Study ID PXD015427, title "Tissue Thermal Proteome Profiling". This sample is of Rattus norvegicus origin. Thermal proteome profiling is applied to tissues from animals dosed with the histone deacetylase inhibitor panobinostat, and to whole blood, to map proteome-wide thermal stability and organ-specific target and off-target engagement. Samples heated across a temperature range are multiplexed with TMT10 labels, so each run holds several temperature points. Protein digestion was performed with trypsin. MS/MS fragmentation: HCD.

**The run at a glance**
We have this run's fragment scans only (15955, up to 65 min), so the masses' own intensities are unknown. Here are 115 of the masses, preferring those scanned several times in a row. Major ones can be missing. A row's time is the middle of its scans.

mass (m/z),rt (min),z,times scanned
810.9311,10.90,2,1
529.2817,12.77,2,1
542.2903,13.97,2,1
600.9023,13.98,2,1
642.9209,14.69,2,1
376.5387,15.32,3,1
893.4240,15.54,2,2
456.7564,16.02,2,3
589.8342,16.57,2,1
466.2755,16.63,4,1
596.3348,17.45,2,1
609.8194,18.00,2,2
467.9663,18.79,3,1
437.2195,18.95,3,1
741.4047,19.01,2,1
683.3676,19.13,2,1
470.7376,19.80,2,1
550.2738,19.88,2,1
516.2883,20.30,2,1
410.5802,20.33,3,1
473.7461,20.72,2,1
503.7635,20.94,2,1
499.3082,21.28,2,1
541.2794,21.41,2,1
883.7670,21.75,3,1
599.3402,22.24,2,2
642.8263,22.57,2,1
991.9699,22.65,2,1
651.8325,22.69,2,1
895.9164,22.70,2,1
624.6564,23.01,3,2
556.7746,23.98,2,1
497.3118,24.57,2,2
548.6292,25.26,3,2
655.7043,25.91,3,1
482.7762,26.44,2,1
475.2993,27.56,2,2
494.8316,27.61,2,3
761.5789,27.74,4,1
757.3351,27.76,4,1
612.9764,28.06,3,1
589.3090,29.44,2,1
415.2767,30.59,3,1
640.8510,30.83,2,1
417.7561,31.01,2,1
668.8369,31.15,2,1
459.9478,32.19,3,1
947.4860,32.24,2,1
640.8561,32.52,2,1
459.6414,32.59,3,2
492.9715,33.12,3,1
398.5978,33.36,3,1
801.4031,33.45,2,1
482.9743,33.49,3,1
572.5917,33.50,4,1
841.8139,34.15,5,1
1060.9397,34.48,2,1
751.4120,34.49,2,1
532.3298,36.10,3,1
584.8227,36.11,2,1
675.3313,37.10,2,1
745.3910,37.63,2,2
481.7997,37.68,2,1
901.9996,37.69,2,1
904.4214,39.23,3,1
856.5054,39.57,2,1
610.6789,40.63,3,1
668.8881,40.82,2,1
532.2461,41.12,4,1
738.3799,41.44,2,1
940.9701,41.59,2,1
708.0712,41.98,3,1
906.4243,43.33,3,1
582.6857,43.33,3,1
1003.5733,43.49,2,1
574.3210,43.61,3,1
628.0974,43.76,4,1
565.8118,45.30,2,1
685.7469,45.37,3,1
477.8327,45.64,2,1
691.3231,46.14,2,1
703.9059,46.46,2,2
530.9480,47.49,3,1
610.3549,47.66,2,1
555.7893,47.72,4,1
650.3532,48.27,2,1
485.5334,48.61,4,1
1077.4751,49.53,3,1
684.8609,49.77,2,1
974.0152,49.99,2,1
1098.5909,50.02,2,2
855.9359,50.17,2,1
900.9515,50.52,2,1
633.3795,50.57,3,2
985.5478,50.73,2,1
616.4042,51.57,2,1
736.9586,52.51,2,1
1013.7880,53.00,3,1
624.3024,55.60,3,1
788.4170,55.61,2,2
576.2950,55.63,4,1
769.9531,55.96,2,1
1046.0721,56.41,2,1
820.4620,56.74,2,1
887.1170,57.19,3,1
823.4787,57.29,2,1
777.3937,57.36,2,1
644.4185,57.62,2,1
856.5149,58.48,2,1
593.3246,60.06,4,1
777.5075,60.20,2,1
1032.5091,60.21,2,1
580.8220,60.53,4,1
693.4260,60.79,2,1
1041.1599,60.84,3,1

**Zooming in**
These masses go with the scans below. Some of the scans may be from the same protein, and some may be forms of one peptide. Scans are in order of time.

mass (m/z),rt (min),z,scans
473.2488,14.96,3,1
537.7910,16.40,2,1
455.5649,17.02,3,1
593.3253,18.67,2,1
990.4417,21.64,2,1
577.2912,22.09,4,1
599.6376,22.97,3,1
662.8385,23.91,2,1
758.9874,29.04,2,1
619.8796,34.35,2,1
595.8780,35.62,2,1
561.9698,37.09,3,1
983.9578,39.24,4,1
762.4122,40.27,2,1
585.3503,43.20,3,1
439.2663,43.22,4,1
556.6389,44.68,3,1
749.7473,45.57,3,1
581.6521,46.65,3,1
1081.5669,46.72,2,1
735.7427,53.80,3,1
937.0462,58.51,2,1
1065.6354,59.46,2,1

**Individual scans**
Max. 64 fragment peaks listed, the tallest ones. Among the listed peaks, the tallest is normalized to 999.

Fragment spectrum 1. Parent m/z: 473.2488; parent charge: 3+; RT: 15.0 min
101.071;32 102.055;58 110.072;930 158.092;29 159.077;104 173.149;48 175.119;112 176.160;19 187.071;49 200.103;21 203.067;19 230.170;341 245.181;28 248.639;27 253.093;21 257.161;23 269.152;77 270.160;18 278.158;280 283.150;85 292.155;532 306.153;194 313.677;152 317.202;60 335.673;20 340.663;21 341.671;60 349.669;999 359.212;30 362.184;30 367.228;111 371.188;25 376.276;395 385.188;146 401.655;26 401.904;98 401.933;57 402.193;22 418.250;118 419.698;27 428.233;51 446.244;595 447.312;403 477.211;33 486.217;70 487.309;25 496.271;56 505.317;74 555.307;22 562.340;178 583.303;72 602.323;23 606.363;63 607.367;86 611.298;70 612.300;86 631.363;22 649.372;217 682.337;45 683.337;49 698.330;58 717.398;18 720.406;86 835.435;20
Best candidate: [TMT6plex]-SEHDASDAK[TMT6plex]
Chance of being right: 0.99
Runners-up: none in contention
Source protein: Ubiquitin carboxyl-terminal hydrolase 8 (Usp8, D3ZN39)
Ions assigned:
102.055,E immonium
110.072,H immonium
159.077,AS internal
187.071,DA internal
203.067,SD internal
230.170,tag ion
253.093,HD internal
283.150,b3-H2O²⁺
292.155,b3²⁺
317.202,b1
340.663,b4-H2O²⁺
349.669,b4²⁺
376.276,y1
385.188,b5²⁺
418.250,a2
419.698,b6-H2O²⁺
428.233,b2-H2O
446.244,b2
447.312,y2
477.211,b7-H2O²⁺
486.217,b7²⁺
555.307,a3
562.340,y3
583.303,b3
631.363,y4-H2O
649.372,y4
698.330,b4
720.406,y5
835.435,y6

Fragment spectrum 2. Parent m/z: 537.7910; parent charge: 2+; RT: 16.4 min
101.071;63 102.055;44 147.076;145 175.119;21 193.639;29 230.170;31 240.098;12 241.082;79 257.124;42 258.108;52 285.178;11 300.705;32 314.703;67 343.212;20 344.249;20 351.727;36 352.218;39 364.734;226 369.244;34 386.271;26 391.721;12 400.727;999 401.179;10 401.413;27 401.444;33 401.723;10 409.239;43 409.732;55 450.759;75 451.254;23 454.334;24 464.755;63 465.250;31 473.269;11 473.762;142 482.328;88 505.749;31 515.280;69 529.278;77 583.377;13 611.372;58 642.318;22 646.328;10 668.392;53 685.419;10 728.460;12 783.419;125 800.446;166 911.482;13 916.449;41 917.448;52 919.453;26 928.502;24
Best candidate: [TMT6plex]-RIEGDQQ
Chance of being right: 0.85
Runners-up: none in contention
Source protein: Tropomodulin 3 (Tmod3, A6I1D5)
Ions assigned:
101.071,Q immonium
102.055,E immonium
147.076,y1
230.170,tag ion
257.124,y2-H2O
258.108,y2-NH3
343.212,b4²⁺
386.271,b1
391.721,b5-H2O²⁺
400.727,b5²⁺
464.755,b6²⁺
482.328,b2-NH3
529.278,prec-NH3²⁺
611.372,b3-NH3
668.392,b4-NH3
685.419,b4
783.419,b5-NH3
800.446,b5
911.482,b6-NH3
928.502,b6

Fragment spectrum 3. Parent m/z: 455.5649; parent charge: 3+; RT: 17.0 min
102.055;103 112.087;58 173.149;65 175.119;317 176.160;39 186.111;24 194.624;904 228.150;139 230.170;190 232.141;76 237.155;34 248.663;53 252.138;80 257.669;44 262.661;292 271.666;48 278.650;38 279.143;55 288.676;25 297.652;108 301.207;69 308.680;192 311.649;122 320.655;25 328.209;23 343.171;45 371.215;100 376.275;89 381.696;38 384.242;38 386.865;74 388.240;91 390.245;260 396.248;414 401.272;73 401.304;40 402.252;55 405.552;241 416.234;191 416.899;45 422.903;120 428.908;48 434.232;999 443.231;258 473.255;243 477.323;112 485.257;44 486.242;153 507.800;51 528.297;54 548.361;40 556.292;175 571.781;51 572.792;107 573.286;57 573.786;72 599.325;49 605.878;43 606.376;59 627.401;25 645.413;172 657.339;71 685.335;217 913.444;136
Best candidate: [TMT6plex]-AN[Deamidated]GM[Oxidation]ELDGRR
Chance of being right: 0.99
Runners-up: none in contention
Source protein: Transformer-2 protein homolog beta (Tra2b, P62997)
Ions assigned:
102.055,E immonium
112.087,R-NH3 immonium
175.119,y1
186.111,y3-NH3²⁺
194.624,y3²⁺
230.170,tag ion
252.138,y4²⁺
301.207,b1
308.680,y5²⁺
371.215,y3-NH3
388.240,y3
416.234,b2
434.232,prec-CH4SO³⁺
473.255,b3
485.257,y4-H2O
486.242,y4-NH3
556.292,b4-CH4SO
599.325,y5-NH3
685.335,b5-CH4SO
913.444,b7-CH4SO

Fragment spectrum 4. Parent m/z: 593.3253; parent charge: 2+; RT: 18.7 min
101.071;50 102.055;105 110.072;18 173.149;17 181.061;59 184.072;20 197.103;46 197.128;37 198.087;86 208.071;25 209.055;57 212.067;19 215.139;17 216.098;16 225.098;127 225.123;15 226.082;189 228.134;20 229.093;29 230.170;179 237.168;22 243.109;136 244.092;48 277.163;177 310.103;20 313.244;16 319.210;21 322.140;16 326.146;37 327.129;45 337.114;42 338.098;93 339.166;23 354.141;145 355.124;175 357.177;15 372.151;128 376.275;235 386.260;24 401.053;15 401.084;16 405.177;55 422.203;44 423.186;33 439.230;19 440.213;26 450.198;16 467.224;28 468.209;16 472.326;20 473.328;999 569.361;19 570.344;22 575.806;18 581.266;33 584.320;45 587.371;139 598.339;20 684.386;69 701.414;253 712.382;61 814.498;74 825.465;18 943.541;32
Best candidate: QNEINNPK[TMT6plex]
Chance of being right: 0.99
Runners-up: none in contention
Source protein: Splicing factor 3A subunit 1 (Sf3a1, D3ZQM0)
Ions assigned:
101.071,a1
102.055,E immonium
216.098,NE-CO internal
225.098,b2-H2O
226.082,b2-NH3
228.134,IN internal
229.093,NN internal
230.170,tag ion
243.109,b2
244.092,NE internal
326.146,NNP internal
339.166,NEI-H2O internal
354.141,b3-H2O
355.124,b3-NH3
357.177,NEI internal
372.151,b3
376.275,y1
439.230,INNP internal
467.224,b4-H2O
468.209,b4-NH3
473.328,y2
569.361,y3-H2O
570.344,y3-NH3
581.266,b5-H2O
584.320,prec-H2O²⁺
587.371,y3
684.386,y4-NH3
701.414,y4
814.498,y5
943.541,y6

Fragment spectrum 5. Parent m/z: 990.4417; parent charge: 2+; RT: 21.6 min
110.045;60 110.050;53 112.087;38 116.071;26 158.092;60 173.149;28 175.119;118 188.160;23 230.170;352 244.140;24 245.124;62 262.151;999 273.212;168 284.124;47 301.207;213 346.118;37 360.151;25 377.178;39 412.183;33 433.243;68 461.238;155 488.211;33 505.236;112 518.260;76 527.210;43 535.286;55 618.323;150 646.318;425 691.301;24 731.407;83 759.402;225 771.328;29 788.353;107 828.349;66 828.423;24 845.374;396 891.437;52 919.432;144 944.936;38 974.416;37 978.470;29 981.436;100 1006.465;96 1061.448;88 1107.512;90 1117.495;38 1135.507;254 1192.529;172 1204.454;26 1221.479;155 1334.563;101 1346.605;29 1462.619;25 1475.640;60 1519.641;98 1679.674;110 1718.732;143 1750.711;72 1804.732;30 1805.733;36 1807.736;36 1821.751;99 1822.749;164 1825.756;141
Best candidate: [TMT6plex]-AC[Carbamidomethyl]GQIC[Carbamidomethyl]SEGPGEQDSR
Chance of being right: 0.99
Runners-up: none in contention
Source protein: Elastin microfibril interfacer 1 (Emilin1, A0A8I6AGS7)
Ions assigned:
112.087,R-NH3 immonium
158.092,y1-NH3
175.119,y1
230.170,tag ion
244.140,y2-H2O
245.124,y2-NH3
262.151,y2
273.212,a1
284.124,EGP internal
301.207,b1
346.118,C[Carbamidomethyl]GQ internal
360.151,y3-NH3
377.178,y3
412.183,PGEQ internal
433.243,a2
461.238,b2
488.211,y4-NH3
505.236,y4
518.260,b3
527.210,PGEQD internal
618.323,a4
646.318,b4
691.301,y6
731.407,a5
759.402,b5
771.328,y7-NH3
788.353,y7
828.349,y8-NH3
845.374,y8
891.437,a6
919.432,b6
974.416,y9
978.470,a7
981.436,prec-H2O²⁺
1006.465,b7
1061.448,y10
1107.512,a8
1117.495,b8-H2O
1135.507,b8
1192.529,b9
1204.454,y11-NH3
1221.479,y11
1334.563,y12
1346.605,b11
1462.619,y13
1475.640,b12
1519.641,y14
1679.674,y15
1718.732,b14

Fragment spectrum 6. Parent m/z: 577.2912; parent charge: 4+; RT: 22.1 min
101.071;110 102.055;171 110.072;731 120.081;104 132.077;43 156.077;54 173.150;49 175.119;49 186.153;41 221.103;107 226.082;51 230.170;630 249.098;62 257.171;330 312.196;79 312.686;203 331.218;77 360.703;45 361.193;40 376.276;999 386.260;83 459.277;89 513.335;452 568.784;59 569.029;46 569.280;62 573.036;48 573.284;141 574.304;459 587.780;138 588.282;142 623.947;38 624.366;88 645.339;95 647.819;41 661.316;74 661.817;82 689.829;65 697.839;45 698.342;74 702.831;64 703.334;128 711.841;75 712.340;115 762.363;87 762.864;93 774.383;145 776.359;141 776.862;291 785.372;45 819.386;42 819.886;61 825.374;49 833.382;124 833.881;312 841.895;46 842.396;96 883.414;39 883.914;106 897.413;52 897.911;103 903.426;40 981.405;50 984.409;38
Best candidate: [TMT6plex]-TQDAEERDFTENQHK[TMT6plex]
Chance of being right: 0.99
Runners-up: none in contention
Source protein: Ubiquitin carboxyl-terminal hydrolase 8 (Usp8, D3ZN39)
Ions assigned:
101.071,Q immonium
102.055,E immonium
110.072,H immonium
120.081,F immonium
230.170,tag ion
257.171,y2²⁺
312.686,y3-NH3²⁺
331.218,b1
376.276,y1
459.277,b2
513.335,y2
573.036,prec-NH3⁴⁺
574.304,b3
587.780,b8²⁺
588.282,b8²⁺ isotope
624.366,y3-NH3
645.339,b4
661.316,b9²⁺
661.817,b9²⁺ isotope
702.831,b10-H2O²⁺
711.841,b10²⁺
712.340,b10²⁺ isotope
774.383,b5
776.359,b11²⁺
833.382,b12²⁺
897.413,b13²⁺
897.911,b13²⁺ isotope
903.426,b6

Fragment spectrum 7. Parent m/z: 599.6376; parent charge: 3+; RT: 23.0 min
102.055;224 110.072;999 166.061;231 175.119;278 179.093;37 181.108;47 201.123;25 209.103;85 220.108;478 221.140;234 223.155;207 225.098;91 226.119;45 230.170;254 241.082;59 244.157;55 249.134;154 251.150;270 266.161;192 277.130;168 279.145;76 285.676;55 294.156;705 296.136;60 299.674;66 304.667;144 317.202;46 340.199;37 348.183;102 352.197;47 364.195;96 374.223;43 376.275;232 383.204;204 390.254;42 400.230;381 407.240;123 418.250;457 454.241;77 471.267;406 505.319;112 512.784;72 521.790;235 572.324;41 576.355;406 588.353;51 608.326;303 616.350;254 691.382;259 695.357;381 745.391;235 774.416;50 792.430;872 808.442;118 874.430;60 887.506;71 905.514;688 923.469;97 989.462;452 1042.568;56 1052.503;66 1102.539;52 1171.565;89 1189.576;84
Best candidate: [TMT6plex]-STPTEEDLSHAPQR
Chance of being right: 0.99
Runners-up: none in contention
Source protein: Integrin subunit alpha 11 (Itga11, A0ABK0L7D9)
Ions assigned:
102.055,E immonium
110.072,H immonium
175.119,y1
181.108,HA-CO internal
201.123,LS internal
209.103,HA internal
225.098,SH internal
226.119,PQ internal
230.170,tag ion
296.136,SHA internal
304.667,y5²⁺
317.202,b1
348.183,y6²⁺
383.204,y3-NH3
390.254,a2
400.230,y3
418.250,b2
454.241,y4-NH3
471.267,y4
588.353,a4
608.326,y5
616.350,b4
695.357,y6
745.391,b5
808.442,y7
874.430,b6
923.469,y8
989.462,b7
1052.503,y9
1102.539,b8
1171.565,b9-H2O
1189.576,b9

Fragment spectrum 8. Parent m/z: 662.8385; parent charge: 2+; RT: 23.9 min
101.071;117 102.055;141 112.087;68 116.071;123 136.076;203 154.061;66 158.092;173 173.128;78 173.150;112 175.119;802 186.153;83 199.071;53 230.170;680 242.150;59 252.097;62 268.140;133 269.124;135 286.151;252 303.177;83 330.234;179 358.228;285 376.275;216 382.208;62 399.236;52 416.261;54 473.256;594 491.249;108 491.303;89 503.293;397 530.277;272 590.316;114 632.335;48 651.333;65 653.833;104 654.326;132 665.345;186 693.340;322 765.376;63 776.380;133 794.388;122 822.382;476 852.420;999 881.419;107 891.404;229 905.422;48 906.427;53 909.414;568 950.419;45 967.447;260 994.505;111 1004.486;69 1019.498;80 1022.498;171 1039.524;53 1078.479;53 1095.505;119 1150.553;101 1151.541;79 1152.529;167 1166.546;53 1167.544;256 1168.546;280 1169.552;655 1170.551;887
Best candidate: [TMT6plex]-QN[Deamidated]GYESLQR
Chance of being right: 0.99
Runners-up: none in contention
Source protein: Cytokine receptor-like factor 3 (Crlf3, A0A8I6AEZ7)
Ions assigned:
101.071,Q immonium
102.055,E immonium
112.087,R-NH3 immonium
136.076,Y immonium
158.092,y1-NH3
175.119,y1
230.170,tag ion
242.150,LQ internal
286.151,y2-NH3
303.177,y2
330.234,a1
358.228,b1
399.236,y3-NH3
416.261,y3
473.256,b2
503.293,y4
530.277,b3
632.335,y5
653.833,prec-H2O²⁺
654.326,prec-NH3²⁺
665.345,a4
693.340,b4
794.388,a5
822.382,b5
852.420,y7
881.419,a6
891.404,b6-H2O
909.414,b6
950.419,y8-NH3
967.447,y8
994.505,a7
1004.486,b7-H2O
1022.498,b7
1150.553,b8

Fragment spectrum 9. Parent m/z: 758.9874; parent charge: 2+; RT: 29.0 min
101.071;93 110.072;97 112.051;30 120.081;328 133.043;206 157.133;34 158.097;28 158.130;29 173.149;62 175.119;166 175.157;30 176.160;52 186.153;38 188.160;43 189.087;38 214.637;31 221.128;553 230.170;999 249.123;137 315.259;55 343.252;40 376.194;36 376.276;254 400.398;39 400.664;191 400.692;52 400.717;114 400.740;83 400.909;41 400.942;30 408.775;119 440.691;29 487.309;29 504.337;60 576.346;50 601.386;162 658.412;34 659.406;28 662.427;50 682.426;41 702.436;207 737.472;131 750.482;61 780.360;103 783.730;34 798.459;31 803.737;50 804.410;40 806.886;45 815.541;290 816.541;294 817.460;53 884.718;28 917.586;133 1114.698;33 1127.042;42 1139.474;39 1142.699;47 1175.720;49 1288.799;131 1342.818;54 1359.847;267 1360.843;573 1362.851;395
Best candidate: [TMT6plex]-LK[TMT6plex]DTPQK[TMT6plex]
Chance of being right: 0.98
Runners-up: none in contention
Source protein: Xanthine dehydrogenase/oxidase (Xdh, P22985)
Ions assigned:
101.071,Q immonium
230.170,tag ion
315.259,a1
343.252,b1
376.276,y1
400.717,y5-NH3²⁺
487.309,y2-NH3
504.337,y2
601.386,y3
702.436,y4
750.482,prec-NH3²⁺
815.541,b3
816.541,b3 isotope
817.460,y5

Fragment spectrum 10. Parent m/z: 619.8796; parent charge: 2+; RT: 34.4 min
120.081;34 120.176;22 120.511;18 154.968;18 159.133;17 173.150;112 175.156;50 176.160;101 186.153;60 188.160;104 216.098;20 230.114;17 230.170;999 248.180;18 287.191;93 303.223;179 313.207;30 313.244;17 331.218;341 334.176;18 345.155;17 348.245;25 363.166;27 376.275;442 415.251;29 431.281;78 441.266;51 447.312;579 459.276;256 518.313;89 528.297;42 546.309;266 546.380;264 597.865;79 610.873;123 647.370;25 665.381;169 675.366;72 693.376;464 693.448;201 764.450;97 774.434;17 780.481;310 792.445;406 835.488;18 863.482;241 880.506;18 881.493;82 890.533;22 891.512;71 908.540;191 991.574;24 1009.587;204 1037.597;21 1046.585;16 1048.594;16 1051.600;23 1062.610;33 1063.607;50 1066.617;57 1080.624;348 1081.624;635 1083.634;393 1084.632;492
Best candidate: [TMT6plex]-TQSFVAK[TMT6plex]
Chance of being right: 0.99
Runners-up: none in contention
Source protein: Xanthine dehydrogenase/oxidase (Xdh, P22985)
Ions assigned:
120.081,F immonium
216.098,QS internal
230.170,tag ion
303.223,a1
331.218,b1
334.176,SFV internal
345.155,QSF-H2O internal
363.166,QSF internal
376.275,y1
431.281,a2
441.266,b2-H2O
447.312,y2
459.276,b2
518.313,a3
528.297,b3-H2O
546.309,b3
546.380,y3
610.873,prec-H2O²⁺
665.381,a4
675.366,b4-H2O
693.376,b4
693.448,y4
764.450,a5
774.434,b5-H2O
780.481,y5
792.445,b5
835.488,a6
863.482,b6
890.533,y6-H2O
891.512,y6-NH3
908.540,y6

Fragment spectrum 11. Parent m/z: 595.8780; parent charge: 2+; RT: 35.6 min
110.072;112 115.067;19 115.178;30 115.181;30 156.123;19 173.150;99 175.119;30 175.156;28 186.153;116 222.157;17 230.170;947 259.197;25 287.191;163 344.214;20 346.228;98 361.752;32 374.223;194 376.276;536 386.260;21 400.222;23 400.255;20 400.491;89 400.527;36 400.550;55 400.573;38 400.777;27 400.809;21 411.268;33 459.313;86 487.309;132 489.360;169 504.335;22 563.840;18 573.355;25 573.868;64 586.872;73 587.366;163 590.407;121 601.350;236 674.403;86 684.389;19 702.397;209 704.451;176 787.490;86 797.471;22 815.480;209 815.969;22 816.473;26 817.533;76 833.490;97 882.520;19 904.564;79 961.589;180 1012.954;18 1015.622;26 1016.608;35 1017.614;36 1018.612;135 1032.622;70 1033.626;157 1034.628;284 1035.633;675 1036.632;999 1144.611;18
Best candidate: [TMT6plex]-GSLNTLK[TMT6plex]
Chance of being right: 0.99
Runners-up: none in contention
Source protein: Protein misato homolog 1 (Msto1, A6J6B0)
Ions assigned:
230.170,tag ion
259.197,a1
287.191,b1
344.214,y4-NH3²⁺
346.228,a2
374.223,b2
376.276,y1
459.313,a3
487.309,b3
489.360,y2
573.355,a4
586.872,prec-H2O²⁺
587.366,prec-NH3²⁺
590.407,y3
601.350,b4
674.403,a5
684.389,b5-H2O
702.397,b5
704.451,y4
787.490,a6
797.471,b6-H2O
815.480,b6
817.533,y5
904.564,y6

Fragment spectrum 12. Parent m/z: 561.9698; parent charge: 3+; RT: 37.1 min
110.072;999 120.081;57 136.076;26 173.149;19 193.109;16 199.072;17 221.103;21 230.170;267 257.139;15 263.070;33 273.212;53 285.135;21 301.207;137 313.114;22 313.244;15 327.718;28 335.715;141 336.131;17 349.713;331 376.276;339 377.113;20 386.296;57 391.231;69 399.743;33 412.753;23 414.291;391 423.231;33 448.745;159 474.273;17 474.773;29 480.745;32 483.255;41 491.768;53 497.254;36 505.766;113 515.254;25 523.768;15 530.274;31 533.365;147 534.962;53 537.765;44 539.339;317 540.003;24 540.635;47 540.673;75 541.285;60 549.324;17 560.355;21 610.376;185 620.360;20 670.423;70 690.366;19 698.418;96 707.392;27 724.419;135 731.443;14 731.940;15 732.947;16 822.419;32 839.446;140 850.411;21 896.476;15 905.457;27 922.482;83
Best candidate: [TMT6plex]-ALFHM[Oxidation]DNAYK[TMT6plex]
Chance of being right: 0.99
Runners-up: none in contention
Source protein: Xanthine dehydrogenase/oxidase (Xdh, P22985)
Ions assigned:
110.072,H immonium
120.081,F immonium
136.076,Y immonium
230.170,tag ion
257.139,FH-CO internal
263.070,M[Oxidation]D internal
273.212,a1
285.135,FH internal
301.207,b1
349.713,b4²⁺
376.276,y1
377.113,M[Oxidation]DN internal
386.296,a2
414.291,b2
423.231,b5²⁺
480.745,b6²⁺
533.365,a3
537.765,b7²⁺
539.339,y2
540.635,prec-CH4SO³⁺
610.376,y3
670.423,a4
698.418,b4
707.392,y4-NH3
724.419,y4
822.419,y5-NH3
839.446,y5
922.482,y6-CH4SO

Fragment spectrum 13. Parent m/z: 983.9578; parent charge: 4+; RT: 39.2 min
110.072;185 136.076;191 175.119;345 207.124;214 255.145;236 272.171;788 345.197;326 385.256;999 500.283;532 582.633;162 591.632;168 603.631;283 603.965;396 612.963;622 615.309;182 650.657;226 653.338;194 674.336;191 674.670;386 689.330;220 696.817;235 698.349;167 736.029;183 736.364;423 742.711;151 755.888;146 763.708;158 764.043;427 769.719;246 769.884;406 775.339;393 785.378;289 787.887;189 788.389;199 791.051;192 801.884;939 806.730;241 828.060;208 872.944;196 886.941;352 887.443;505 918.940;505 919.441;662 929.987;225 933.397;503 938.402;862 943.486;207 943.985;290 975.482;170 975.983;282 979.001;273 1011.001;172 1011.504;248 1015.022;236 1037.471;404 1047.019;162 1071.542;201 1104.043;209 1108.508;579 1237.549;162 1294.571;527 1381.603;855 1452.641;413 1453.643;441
Best candidate: [TMT6plex]-DQSEEDM[Oxidation]VGRPLPHLAANM[Oxidation]QASGEAVYC[Carbamidomethyl]DDIPR
Chance of being right: 0.99
Runners-up: none in contention
Source protein: Xanthine dehydrogenase/oxidase (Xdh, P22985)
Ions assigned:
110.072,H immonium
136.076,Y immonium
175.119,y1
255.145,y2-NH3
272.171,y2
345.197,b1
385.256,y3
500.283,y4
612.963,b14³⁺
615.309,y5
650.657,b15³⁺
674.336,b16³⁺
674.670,b16³⁺ isotope
689.330,b4
696.817,b10²⁺
736.029,b18³⁺
736.364,b18³⁺ isotope
775.339,y6
801.884,b12²⁺
918.940,b14²⁺
919.441,b14²⁺ isotope
933.397,b6
938.402,y7
975.482,b15²⁺
975.983,b15²⁺ isotope
1011.001,b16²⁺
1011.504,b16²⁺ isotope
1037.471,y8
1108.508,y9
1237.549,y10
1294.571,y11
1381.603,y12
1452.641,y13
1453.643,y13 isotope

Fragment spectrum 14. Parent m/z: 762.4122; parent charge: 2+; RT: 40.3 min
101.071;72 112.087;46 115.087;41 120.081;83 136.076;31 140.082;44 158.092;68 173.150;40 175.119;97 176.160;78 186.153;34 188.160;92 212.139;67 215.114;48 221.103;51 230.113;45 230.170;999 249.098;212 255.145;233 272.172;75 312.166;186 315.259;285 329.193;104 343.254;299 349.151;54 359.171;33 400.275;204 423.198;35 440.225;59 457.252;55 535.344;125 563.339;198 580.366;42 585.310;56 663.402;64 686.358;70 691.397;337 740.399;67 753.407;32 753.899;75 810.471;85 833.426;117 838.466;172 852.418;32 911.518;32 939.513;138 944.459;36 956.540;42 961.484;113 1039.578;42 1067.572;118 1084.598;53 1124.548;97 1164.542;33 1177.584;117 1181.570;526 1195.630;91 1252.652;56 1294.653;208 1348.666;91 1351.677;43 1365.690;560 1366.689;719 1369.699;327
Best candidate: [TMT6plex]-LGYQFTQQGPR
Chance of being right: 0.99
Runners-up: none in contention
Source protein: Tropomodulin 3 (Tmod3, A6I1D5)
Ions assigned:
101.071,Q immonium
112.087,R-NH3 immonium
120.081,F immonium
136.076,Y immonium
158.092,y1-NH3
175.119,y1
230.113,TQ internal
230.170,tag ion
255.145,y2-NH3
272.172,y2
312.166,y3-NH3
315.259,a1
329.193,y3
343.254,b1
349.151,GYQ internal
400.275,b2
440.225,y4-NH3
457.252,y4
535.344,a3
563.339,b3
585.310,y5
663.402,a4
686.358,y6
691.397,b4
753.407,prec-H2O²⁺
753.899,prec-NH3²⁺
810.471,a5
833.426,y7
838.466,b5
911.518,a6
939.513,b6
944.459,y8-NH3
961.484,y8
1039.578,a7
1067.572,b7
1124.548,y9
1164.542,y10-NH3
1181.570,y10
1195.630,b8
1252.652,b9

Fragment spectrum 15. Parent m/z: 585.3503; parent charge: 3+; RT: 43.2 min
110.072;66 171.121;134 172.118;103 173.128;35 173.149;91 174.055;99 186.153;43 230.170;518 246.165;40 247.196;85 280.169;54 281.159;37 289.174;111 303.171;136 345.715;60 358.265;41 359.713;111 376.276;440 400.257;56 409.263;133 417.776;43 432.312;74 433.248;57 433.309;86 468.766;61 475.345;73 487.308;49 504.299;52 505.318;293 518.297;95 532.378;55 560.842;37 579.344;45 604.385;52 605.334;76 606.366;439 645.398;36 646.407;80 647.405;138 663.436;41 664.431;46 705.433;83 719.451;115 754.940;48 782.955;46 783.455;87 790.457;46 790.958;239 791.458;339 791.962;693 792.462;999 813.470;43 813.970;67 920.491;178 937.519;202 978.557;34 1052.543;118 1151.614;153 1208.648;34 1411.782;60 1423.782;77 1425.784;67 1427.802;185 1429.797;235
Best candidate: [TMT6plex]-HTHLFALTEVK[TMT6plex]
Chance of being right: 0.90
Runners-up: none in contention
Source protein: T-kininogen 2 (P08932)
Ions assigned:
110.072,H immonium
230.170,tag ion
303.171,b3²⁺
358.265,y1-H2O
359.713,b4²⁺
376.276,y1
433.248,b5²⁺
468.766,b6²⁺
475.345,y2
579.344,prec-H2O³⁺
604.385,y3
605.334,b3
705.433,y4

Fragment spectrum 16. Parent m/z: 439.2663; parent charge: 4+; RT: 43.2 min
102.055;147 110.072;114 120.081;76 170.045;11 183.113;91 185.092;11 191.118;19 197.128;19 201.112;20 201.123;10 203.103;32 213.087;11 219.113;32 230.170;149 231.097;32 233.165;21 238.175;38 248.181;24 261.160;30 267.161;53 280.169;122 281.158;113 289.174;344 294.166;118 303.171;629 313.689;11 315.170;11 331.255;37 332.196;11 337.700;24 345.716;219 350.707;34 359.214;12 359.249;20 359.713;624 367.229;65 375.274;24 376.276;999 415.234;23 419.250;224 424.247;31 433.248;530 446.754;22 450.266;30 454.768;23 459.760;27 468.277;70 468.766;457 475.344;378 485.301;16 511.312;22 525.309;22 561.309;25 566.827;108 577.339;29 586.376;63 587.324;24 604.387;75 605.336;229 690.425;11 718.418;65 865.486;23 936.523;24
The same neutral mass as scan 15, at another charge and at about the same time. The peaks in common include scan 15's b3, b3²⁺, b4²⁺, b5²⁺, b6²⁺, y1, y2 and y3.
Best candidate: [TMT6plex]-HTHLFALTEVK[TMT6plex]
Chance of being right: 0.99
Runners-up: none in contention
Source protein: T-kininogen 2 (P08932)
Ions assigned:
102.055,E immonium
110.072,H immonium
120.081,F immonium
191.118,FA-CO internal
203.103,TE-CO internal
213.087,TE-H2O internal
219.113,FA internal
230.170,tag ion
231.097,TE internal
233.165,LF-CO internal
238.175,y2²⁺
261.160,LF internal
294.166,b3-H2O²⁺
303.171,b3²⁺
332.196,LFA internal
350.707,b4-H2O²⁺
359.249,y1-NH3
359.713,b4²⁺
367.229,b1
376.276,y1
424.247,b5-H2O²⁺
433.248,b5²⁺
450.266,b2-H2O
459.760,b6-H2O²⁺
468.277,b2
468.766,b6²⁺
475.344,y2
525.309,b7²⁺
566.827,b8-H2O²⁺
577.339,a3
586.376,y3-H2O
587.324,b3-H2O
604.387,y3
605.336,b3
690.425,a4
718.418,b4
865.486,b5
936.523,b6

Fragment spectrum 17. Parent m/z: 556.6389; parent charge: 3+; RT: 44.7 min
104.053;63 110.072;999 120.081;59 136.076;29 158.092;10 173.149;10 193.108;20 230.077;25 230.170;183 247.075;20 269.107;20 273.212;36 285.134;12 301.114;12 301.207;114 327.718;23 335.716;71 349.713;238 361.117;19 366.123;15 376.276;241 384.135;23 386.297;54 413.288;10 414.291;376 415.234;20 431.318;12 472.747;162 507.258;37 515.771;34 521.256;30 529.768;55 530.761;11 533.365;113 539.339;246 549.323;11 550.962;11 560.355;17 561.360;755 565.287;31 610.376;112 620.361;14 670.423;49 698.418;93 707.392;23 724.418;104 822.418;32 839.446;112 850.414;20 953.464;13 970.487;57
Relative to scan 12, the neutral mass is about 15.99 Da lighter. The peaks in common include that scan's b2, b4, b4²⁺, y1, y2, y3, y4 and y5. Moved by the same mass, divided by the ion's charge: that scan's b5²⁺ to 415.234, b6²⁺ to 472.747, b7²⁺ to 529.768.
Best candidate: [TMT6plex]-ALFHMDNAYK[TMT6plex]
Chance of being right: 0.99
Runners-up: none in contention
Source protein: Xanthine dehydrogenase/oxidase (Xdh, P22985)
Ions assigned:
104.053,M immonium
110.072,H immonium
120.081,F immonium
136.076,Y immonium
230.077,DN internal
230.170,tag ion
247.075,MD internal
269.107,HM internal
273.212,a1
285.134,FH internal
301.114,DNA internal
301.207,b1
349.713,b4²⁺
361.117,MDN internal
376.276,y1
384.135,HMD internal
386.297,a2
414.291,b2
415.234,b5²⁺
472.747,b6²⁺
521.256,b7-NH3²⁺
529.768,b7²⁺
533.365,a3
539.339,y2
550.962,prec-NH3³⁺
561.360,b3
565.287,b8²⁺
610.376,y3
670.423,a4
698.418,b4
707.392,y4-NH3
724.418,y4
822.418,y5-NH3
839.446,y5
953.464,y6-NH3
970.487,y6

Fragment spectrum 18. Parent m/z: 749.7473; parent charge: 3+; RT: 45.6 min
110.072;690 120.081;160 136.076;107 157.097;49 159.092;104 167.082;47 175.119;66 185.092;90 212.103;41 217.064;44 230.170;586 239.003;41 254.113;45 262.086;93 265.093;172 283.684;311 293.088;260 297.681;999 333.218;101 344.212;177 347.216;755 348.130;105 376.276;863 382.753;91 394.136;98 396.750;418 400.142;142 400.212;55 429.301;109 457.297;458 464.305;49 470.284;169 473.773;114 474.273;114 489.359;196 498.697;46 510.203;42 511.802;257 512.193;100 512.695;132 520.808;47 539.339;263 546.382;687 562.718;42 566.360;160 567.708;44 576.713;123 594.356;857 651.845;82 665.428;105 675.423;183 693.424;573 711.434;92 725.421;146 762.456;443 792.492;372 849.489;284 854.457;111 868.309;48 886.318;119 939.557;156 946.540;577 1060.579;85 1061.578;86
Best candidate: [TMT6plex]-NLHVVFTM[Oxidation]NPSSEGLK[TMT6plex]
Chance of being right: 0.99
Runners-up: none in contention
Source protein: Cytoplasmic dynein 1 heavy chain 1 (Dync1h1, P38650)
Ions assigned:
110.072,H immonium
120.081,F immonium
157.097,PS-CO internal
167.082,PS-H2O internal
185.092,PS internal
212.103,NP internal
230.170,tag ion
262.086,M[Oxidation]N internal
297.681,b3²⁺
344.212,b1
347.216,b4²⁺
376.276,y1
396.750,b5²⁺
429.301,a2
457.297,b2
470.284,b6²⁺
473.773,y7²⁺
474.273,y7²⁺ isotope
489.359,y2
510.203,FTM[Oxidation]N internal
511.802,b7-H2O²⁺
520.808,b7²⁺
546.382,y3
566.360,a3
594.356,b3
665.428,a4
675.423,y4
693.424,b4
762.456,y5
792.492,b5
849.489,y6
939.557,b6
946.540,y7
1060.579,y8
1061.578,y8 isotope

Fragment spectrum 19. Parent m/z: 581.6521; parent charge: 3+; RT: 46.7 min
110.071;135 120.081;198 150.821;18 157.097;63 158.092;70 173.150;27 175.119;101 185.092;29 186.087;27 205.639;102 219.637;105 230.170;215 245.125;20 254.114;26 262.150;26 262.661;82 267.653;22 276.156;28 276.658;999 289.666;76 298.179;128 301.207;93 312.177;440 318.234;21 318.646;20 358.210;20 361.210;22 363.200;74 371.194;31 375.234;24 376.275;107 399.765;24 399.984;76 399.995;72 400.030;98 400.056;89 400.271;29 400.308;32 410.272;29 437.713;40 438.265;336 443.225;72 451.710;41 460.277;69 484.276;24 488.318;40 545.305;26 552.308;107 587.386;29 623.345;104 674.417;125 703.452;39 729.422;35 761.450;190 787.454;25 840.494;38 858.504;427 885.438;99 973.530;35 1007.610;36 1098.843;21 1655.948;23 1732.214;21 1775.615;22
Best candidate: [TMT6plex]-AHNAFDPSSVLLSR
Chance of being right: 0.99
Runners-up: none in contention
Source protein: Lysosomal Pro-X carboxypeptidase (Prcp, D4AA31)
Ions assigned:
110.071,H immonium
120.081,F immonium
157.097,PS-CO internal
158.092,y1-NH3
175.119,y1
185.092,PS internal
186.087,NA internal
219.637,b2²⁺
230.170,tag ion
245.125,y2-NH3
262.150,y2
267.653,b3-H2O²⁺
276.658,b3²⁺
301.207,b1
312.177,b4²⁺
358.210,y3-NH3
371.194,PSSV internal
375.234,y3
410.272,a2
438.265,b2
443.225,b6²⁺
484.276,PSSVL internal
488.318,y4
552.308,b3
587.386,y5
623.345,b4
674.417,y6
761.450,y7
840.494,y8-H2O
858.504,y8
885.438,b6
973.530,y9

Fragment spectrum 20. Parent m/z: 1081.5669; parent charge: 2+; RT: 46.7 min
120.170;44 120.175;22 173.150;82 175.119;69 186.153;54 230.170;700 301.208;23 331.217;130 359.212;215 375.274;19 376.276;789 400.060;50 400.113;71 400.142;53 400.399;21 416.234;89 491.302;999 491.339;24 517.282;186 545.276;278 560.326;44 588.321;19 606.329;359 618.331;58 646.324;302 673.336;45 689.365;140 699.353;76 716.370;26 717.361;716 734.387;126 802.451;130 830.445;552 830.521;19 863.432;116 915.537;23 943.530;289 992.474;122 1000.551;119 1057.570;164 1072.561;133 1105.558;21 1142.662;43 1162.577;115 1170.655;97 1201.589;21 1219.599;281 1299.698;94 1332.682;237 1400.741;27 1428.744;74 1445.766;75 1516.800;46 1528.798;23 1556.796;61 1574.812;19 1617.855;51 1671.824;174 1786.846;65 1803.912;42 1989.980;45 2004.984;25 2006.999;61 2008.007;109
Best candidate: [TMT6plex]-EGETAILGGIEEQN[Deamidated]DK[TMT6plex]
Chance of being right: 0.99
Runners-up: none in contention
Source protein: Cytokine receptor-like factor 3 (Crlf3, A0A8I6AEZ7)
Ions assigned:
230.170,tag ion
331.217,a1
359.212,b1
376.276,y1
416.234,b2
491.302,y2
517.282,a3
545.276,b3
588.321,y3-H2O
606.329,y3
618.331,a4
646.324,b4
689.365,a5
699.353,b5-H2O
716.370,y4-H2O
717.361,b5
734.387,y4
802.451,a6
830.445,b6
863.432,y5
915.537,a7
943.530,b7
992.474,y6
1000.551,b8
1057.570,b9
1072.561,prec-H2O²⁺
1105.558,y7
1142.662,a10
1162.577,y8
1170.655,b10
1201.589,y9-H2O
1219.599,y9
1299.698,b11
1332.682,y10
1400.741,a12
1428.744,b12
1445.766,y11
1516.800,y12
1528.798,a13
1556.796,b13
1617.855,y13
1671.824,b14
1786.846,b15
1803.912,y15

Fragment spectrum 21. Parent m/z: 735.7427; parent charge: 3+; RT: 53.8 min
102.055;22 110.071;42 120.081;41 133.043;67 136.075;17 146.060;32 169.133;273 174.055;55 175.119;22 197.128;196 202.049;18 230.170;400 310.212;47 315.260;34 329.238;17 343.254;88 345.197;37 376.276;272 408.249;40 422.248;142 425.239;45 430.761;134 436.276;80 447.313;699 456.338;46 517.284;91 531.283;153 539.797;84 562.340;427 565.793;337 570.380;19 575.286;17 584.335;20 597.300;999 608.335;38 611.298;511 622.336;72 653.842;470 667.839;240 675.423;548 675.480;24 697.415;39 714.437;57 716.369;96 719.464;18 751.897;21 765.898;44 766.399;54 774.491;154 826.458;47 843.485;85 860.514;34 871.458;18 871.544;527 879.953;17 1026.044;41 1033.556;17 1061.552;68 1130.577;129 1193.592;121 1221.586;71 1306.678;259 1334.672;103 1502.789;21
Best candidate: [TMT6plex]-RNTLEW[Dioxidation]C[Carbamidomethyl]LPVIDAK[TMT6plex]
Chance of being right: 0.90
Runners-up: none in contention
Source protein: Coatomer subunit delta (Arcn1, Q66H80)
Ions assigned:
102.055,E immonium
133.043,C(cam) immonium
169.133,PV-CO internal
197.128,PV internal
230.170,tag ion
310.212,LPV internal
376.276,y1
422.248,b5²⁺
425.239,PVID internal
436.276,y6²⁺
447.313,y2
531.283,b6²⁺
562.340,y3
584.335,b3-NH3
611.298,b7²⁺
667.839,b8²⁺
675.423,y4
697.415,b4-NH3
716.369,b9²⁺
765.898,b10²⁺
766.399,b10²⁺ isotope
774.491,y5
826.458,b5-NH3
843.485,b5
871.544,y6
879.953,b12²⁺
1033.556,a6
1061.552,b6
1193.592,a7
1221.586,b7
1306.678,a8
1334.672,b8

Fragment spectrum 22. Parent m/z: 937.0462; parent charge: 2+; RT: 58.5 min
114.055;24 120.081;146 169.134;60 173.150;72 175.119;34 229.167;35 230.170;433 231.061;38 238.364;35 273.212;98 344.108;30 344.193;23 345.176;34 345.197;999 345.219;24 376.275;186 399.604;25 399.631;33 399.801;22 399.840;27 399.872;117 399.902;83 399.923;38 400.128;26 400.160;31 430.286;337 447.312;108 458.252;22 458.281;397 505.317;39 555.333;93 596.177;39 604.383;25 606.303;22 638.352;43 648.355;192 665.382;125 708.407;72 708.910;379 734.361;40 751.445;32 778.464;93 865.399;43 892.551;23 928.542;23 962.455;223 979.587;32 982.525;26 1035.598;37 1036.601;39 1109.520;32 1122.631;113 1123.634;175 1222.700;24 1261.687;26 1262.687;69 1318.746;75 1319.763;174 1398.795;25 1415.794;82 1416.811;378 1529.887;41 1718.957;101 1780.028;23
Best candidate: [TMT6plex]-DLPPVSGSIIW[Dioxidation]AK[TMT6plex]
Chance of being right: 0.90
Runners-up: none in contention
Source protein: Cytoplasmic dynein 1 heavy chain 1 (Dync1h1, P38650)
Ions assigned:
230.170,tag ion
345.176,SGSI internal
345.197,b1
376.275,y1
430.286,a2
447.312,y2
458.281,b2
555.333,b3
648.355,y3-NH3
665.382,y3
708.407,y11²⁺
751.445,b5
778.464,y4
928.542,prec-NH3²⁺
982.525,b8
1035.598,y7
1036.601,y7 isotope
1122.631,y8
1318.746,y10
1398.795,y11-NH3
1415.794,y11

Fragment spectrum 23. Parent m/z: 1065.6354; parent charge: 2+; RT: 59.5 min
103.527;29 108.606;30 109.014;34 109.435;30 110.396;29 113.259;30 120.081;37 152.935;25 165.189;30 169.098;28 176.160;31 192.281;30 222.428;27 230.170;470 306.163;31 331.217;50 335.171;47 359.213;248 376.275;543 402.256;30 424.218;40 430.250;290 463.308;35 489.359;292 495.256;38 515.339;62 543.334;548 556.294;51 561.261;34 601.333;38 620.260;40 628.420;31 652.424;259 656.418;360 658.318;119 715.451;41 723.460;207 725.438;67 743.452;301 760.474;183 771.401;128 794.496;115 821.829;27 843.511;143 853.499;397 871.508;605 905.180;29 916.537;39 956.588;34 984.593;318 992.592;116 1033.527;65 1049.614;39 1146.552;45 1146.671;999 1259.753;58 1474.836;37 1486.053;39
Best candidate: [TMT6plex]-EALLSQIPGPTAAYIK[TMT6plex]
Chance of being right: 0.99
Runners-up: none in contention
Source protein: PPFIA binding protein 2 (Ppfibp2, A0A8I5ZVX1)
Ions assigned:
230.170,tag ion
331.217,a1
359.213,b1
376.275,y1
402.256,a2
424.218,PGPTA internal
430.250,b2
489.359,y2
495.256,PGPTAA internal
515.339,a3
543.334,b3
628.420,a4
652.424,y3
656.418,b4
715.451,a5
723.460,y4
725.438,b5-H2O
743.452,b5
794.496,y5
843.511,a6
853.499,b6-H2O
871.508,b6
984.593,b7
992.592,y7
1049.614,y8
1146.671,y9
1259.753,y10
1474.836,y12

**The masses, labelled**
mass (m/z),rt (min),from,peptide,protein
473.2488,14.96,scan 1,[TMT6plex]-SEHDASDAK[TMT6plex],Usp8
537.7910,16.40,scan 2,[TMT6plex]-RIEGDQQ,Tmod3
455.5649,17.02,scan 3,[TMT6plex]-AN[Deamidated]GM[Oxidation]ELDGRR,Tra2b
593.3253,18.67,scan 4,QNEINNPK[TMT6plex],Sf3a1
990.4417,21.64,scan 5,[TMT6plex]-AC[Carbamidomethyl]GQIC[Carbamidomethyl]SEGPGEQDSR,Emilin1
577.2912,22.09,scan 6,[TMT6plex]-TQDAEERDFTENQHK[TMT6plex],Usp8
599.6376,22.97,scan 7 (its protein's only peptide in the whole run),[TMT6plex]-STPTEEDLSHAPQR,Itga11 (rests on one peptide)
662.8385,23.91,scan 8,[TMT6plex]-QN[Deamidated]GYESLQR,Crlf3
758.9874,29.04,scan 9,[TMT6plex]-LK[TMT6plex]DTPQK[TMT6plex],Xdh
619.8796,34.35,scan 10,[TMT6plex]-TQSFVAK[TMT6plex],Xdh
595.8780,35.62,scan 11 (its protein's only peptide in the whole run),[TMT6plex]-GSLNTLK[TMT6plex],Msto1 (rests on one peptide)
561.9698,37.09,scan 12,[TMT6plex]-ALFHM[Oxidation]DNAYK[TMT6plex],Xdh
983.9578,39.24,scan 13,[TMT6plex]-DQSEEDM[Oxidation]VGRPLPHLAANM[Oxidation]QASGEAVYC[Carbamidomethyl]DDIPR,Xdh
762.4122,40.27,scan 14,[TMT6plex]-LGYQFTQQGPR,Tmod3
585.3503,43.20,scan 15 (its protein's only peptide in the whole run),[TMT6plex]-HTHLFALTEVK[TMT6plex],T-kininogen 2 (P08932) (rests on one peptide)
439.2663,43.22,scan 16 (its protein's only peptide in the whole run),[TMT6plex]-HTHLFALTEVK[TMT6plex],T-kininogen 2 (P08932) (rests on one peptide)
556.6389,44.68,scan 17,[TMT6plex]-ALFHMDNAYK[TMT6plex],Xdh
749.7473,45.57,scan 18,[TMT6plex]-NLHVVFTM[Oxidation]NPSSEGLK[TMT6plex],Dync1h1
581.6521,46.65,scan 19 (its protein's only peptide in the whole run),[TMT6plex]-AHNAFDPSSVLLSR,Prcp (rests on one peptide)
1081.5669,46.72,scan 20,[TMT6plex]-EGETAILGGIEEQN[Deamidated]DK[TMT6plex],Crlf3
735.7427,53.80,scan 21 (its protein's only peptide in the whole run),[TMT6plex]-RNTLEW[Dioxidation]C[Carbamidomethyl]LPVIDAK[TMT6plex],Arcn1 (rests on one peptide)
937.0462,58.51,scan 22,[TMT6plex]-DLPPVSGSIIW[Dioxidation]AK[TMT6plex],Dync1h1
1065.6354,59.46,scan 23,[TMT6plex]-EALLSQIPGPTAAYIK[TMT6plex],Ppfibp2

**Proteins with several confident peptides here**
- Scans 1 and 6: 2 peptides of Ubiquitin carboxyl-terminal hydrolase 8 (Usp8, D3ZN39). These scans cover residues 500-514 and 551-559 of its 1081 residues.
- Scans 2 and 14: 2 peptides of Tropomodulin 3 (Tmod3, A6I1D5). These scans cover residues 318-328 and 346-352 of its 352 residues.
- Scans 8 and 20: 2 peptides of Cytokine receptor-like factor 3 (Crlf3, A0A8I6AEZ7). These scans cover residues 176-191 and 404-412 of its 506 residues.
- Scans 9, 10, 12, 13 and 17: 4 peptides of Xanthine dehydrogenase/oxidase (Xdh, P22985). These scans cover residues 218-224, 566-598, 772-778 and 881-890 of its 1331 residues.
- Scans 18 and 22: 2 peptides of Cytoplasmic dynein 1 heavy chain 1 (Dync1h1, P38650). These scans cover residues 638-650 and 3059-3074 of its 4644 residues.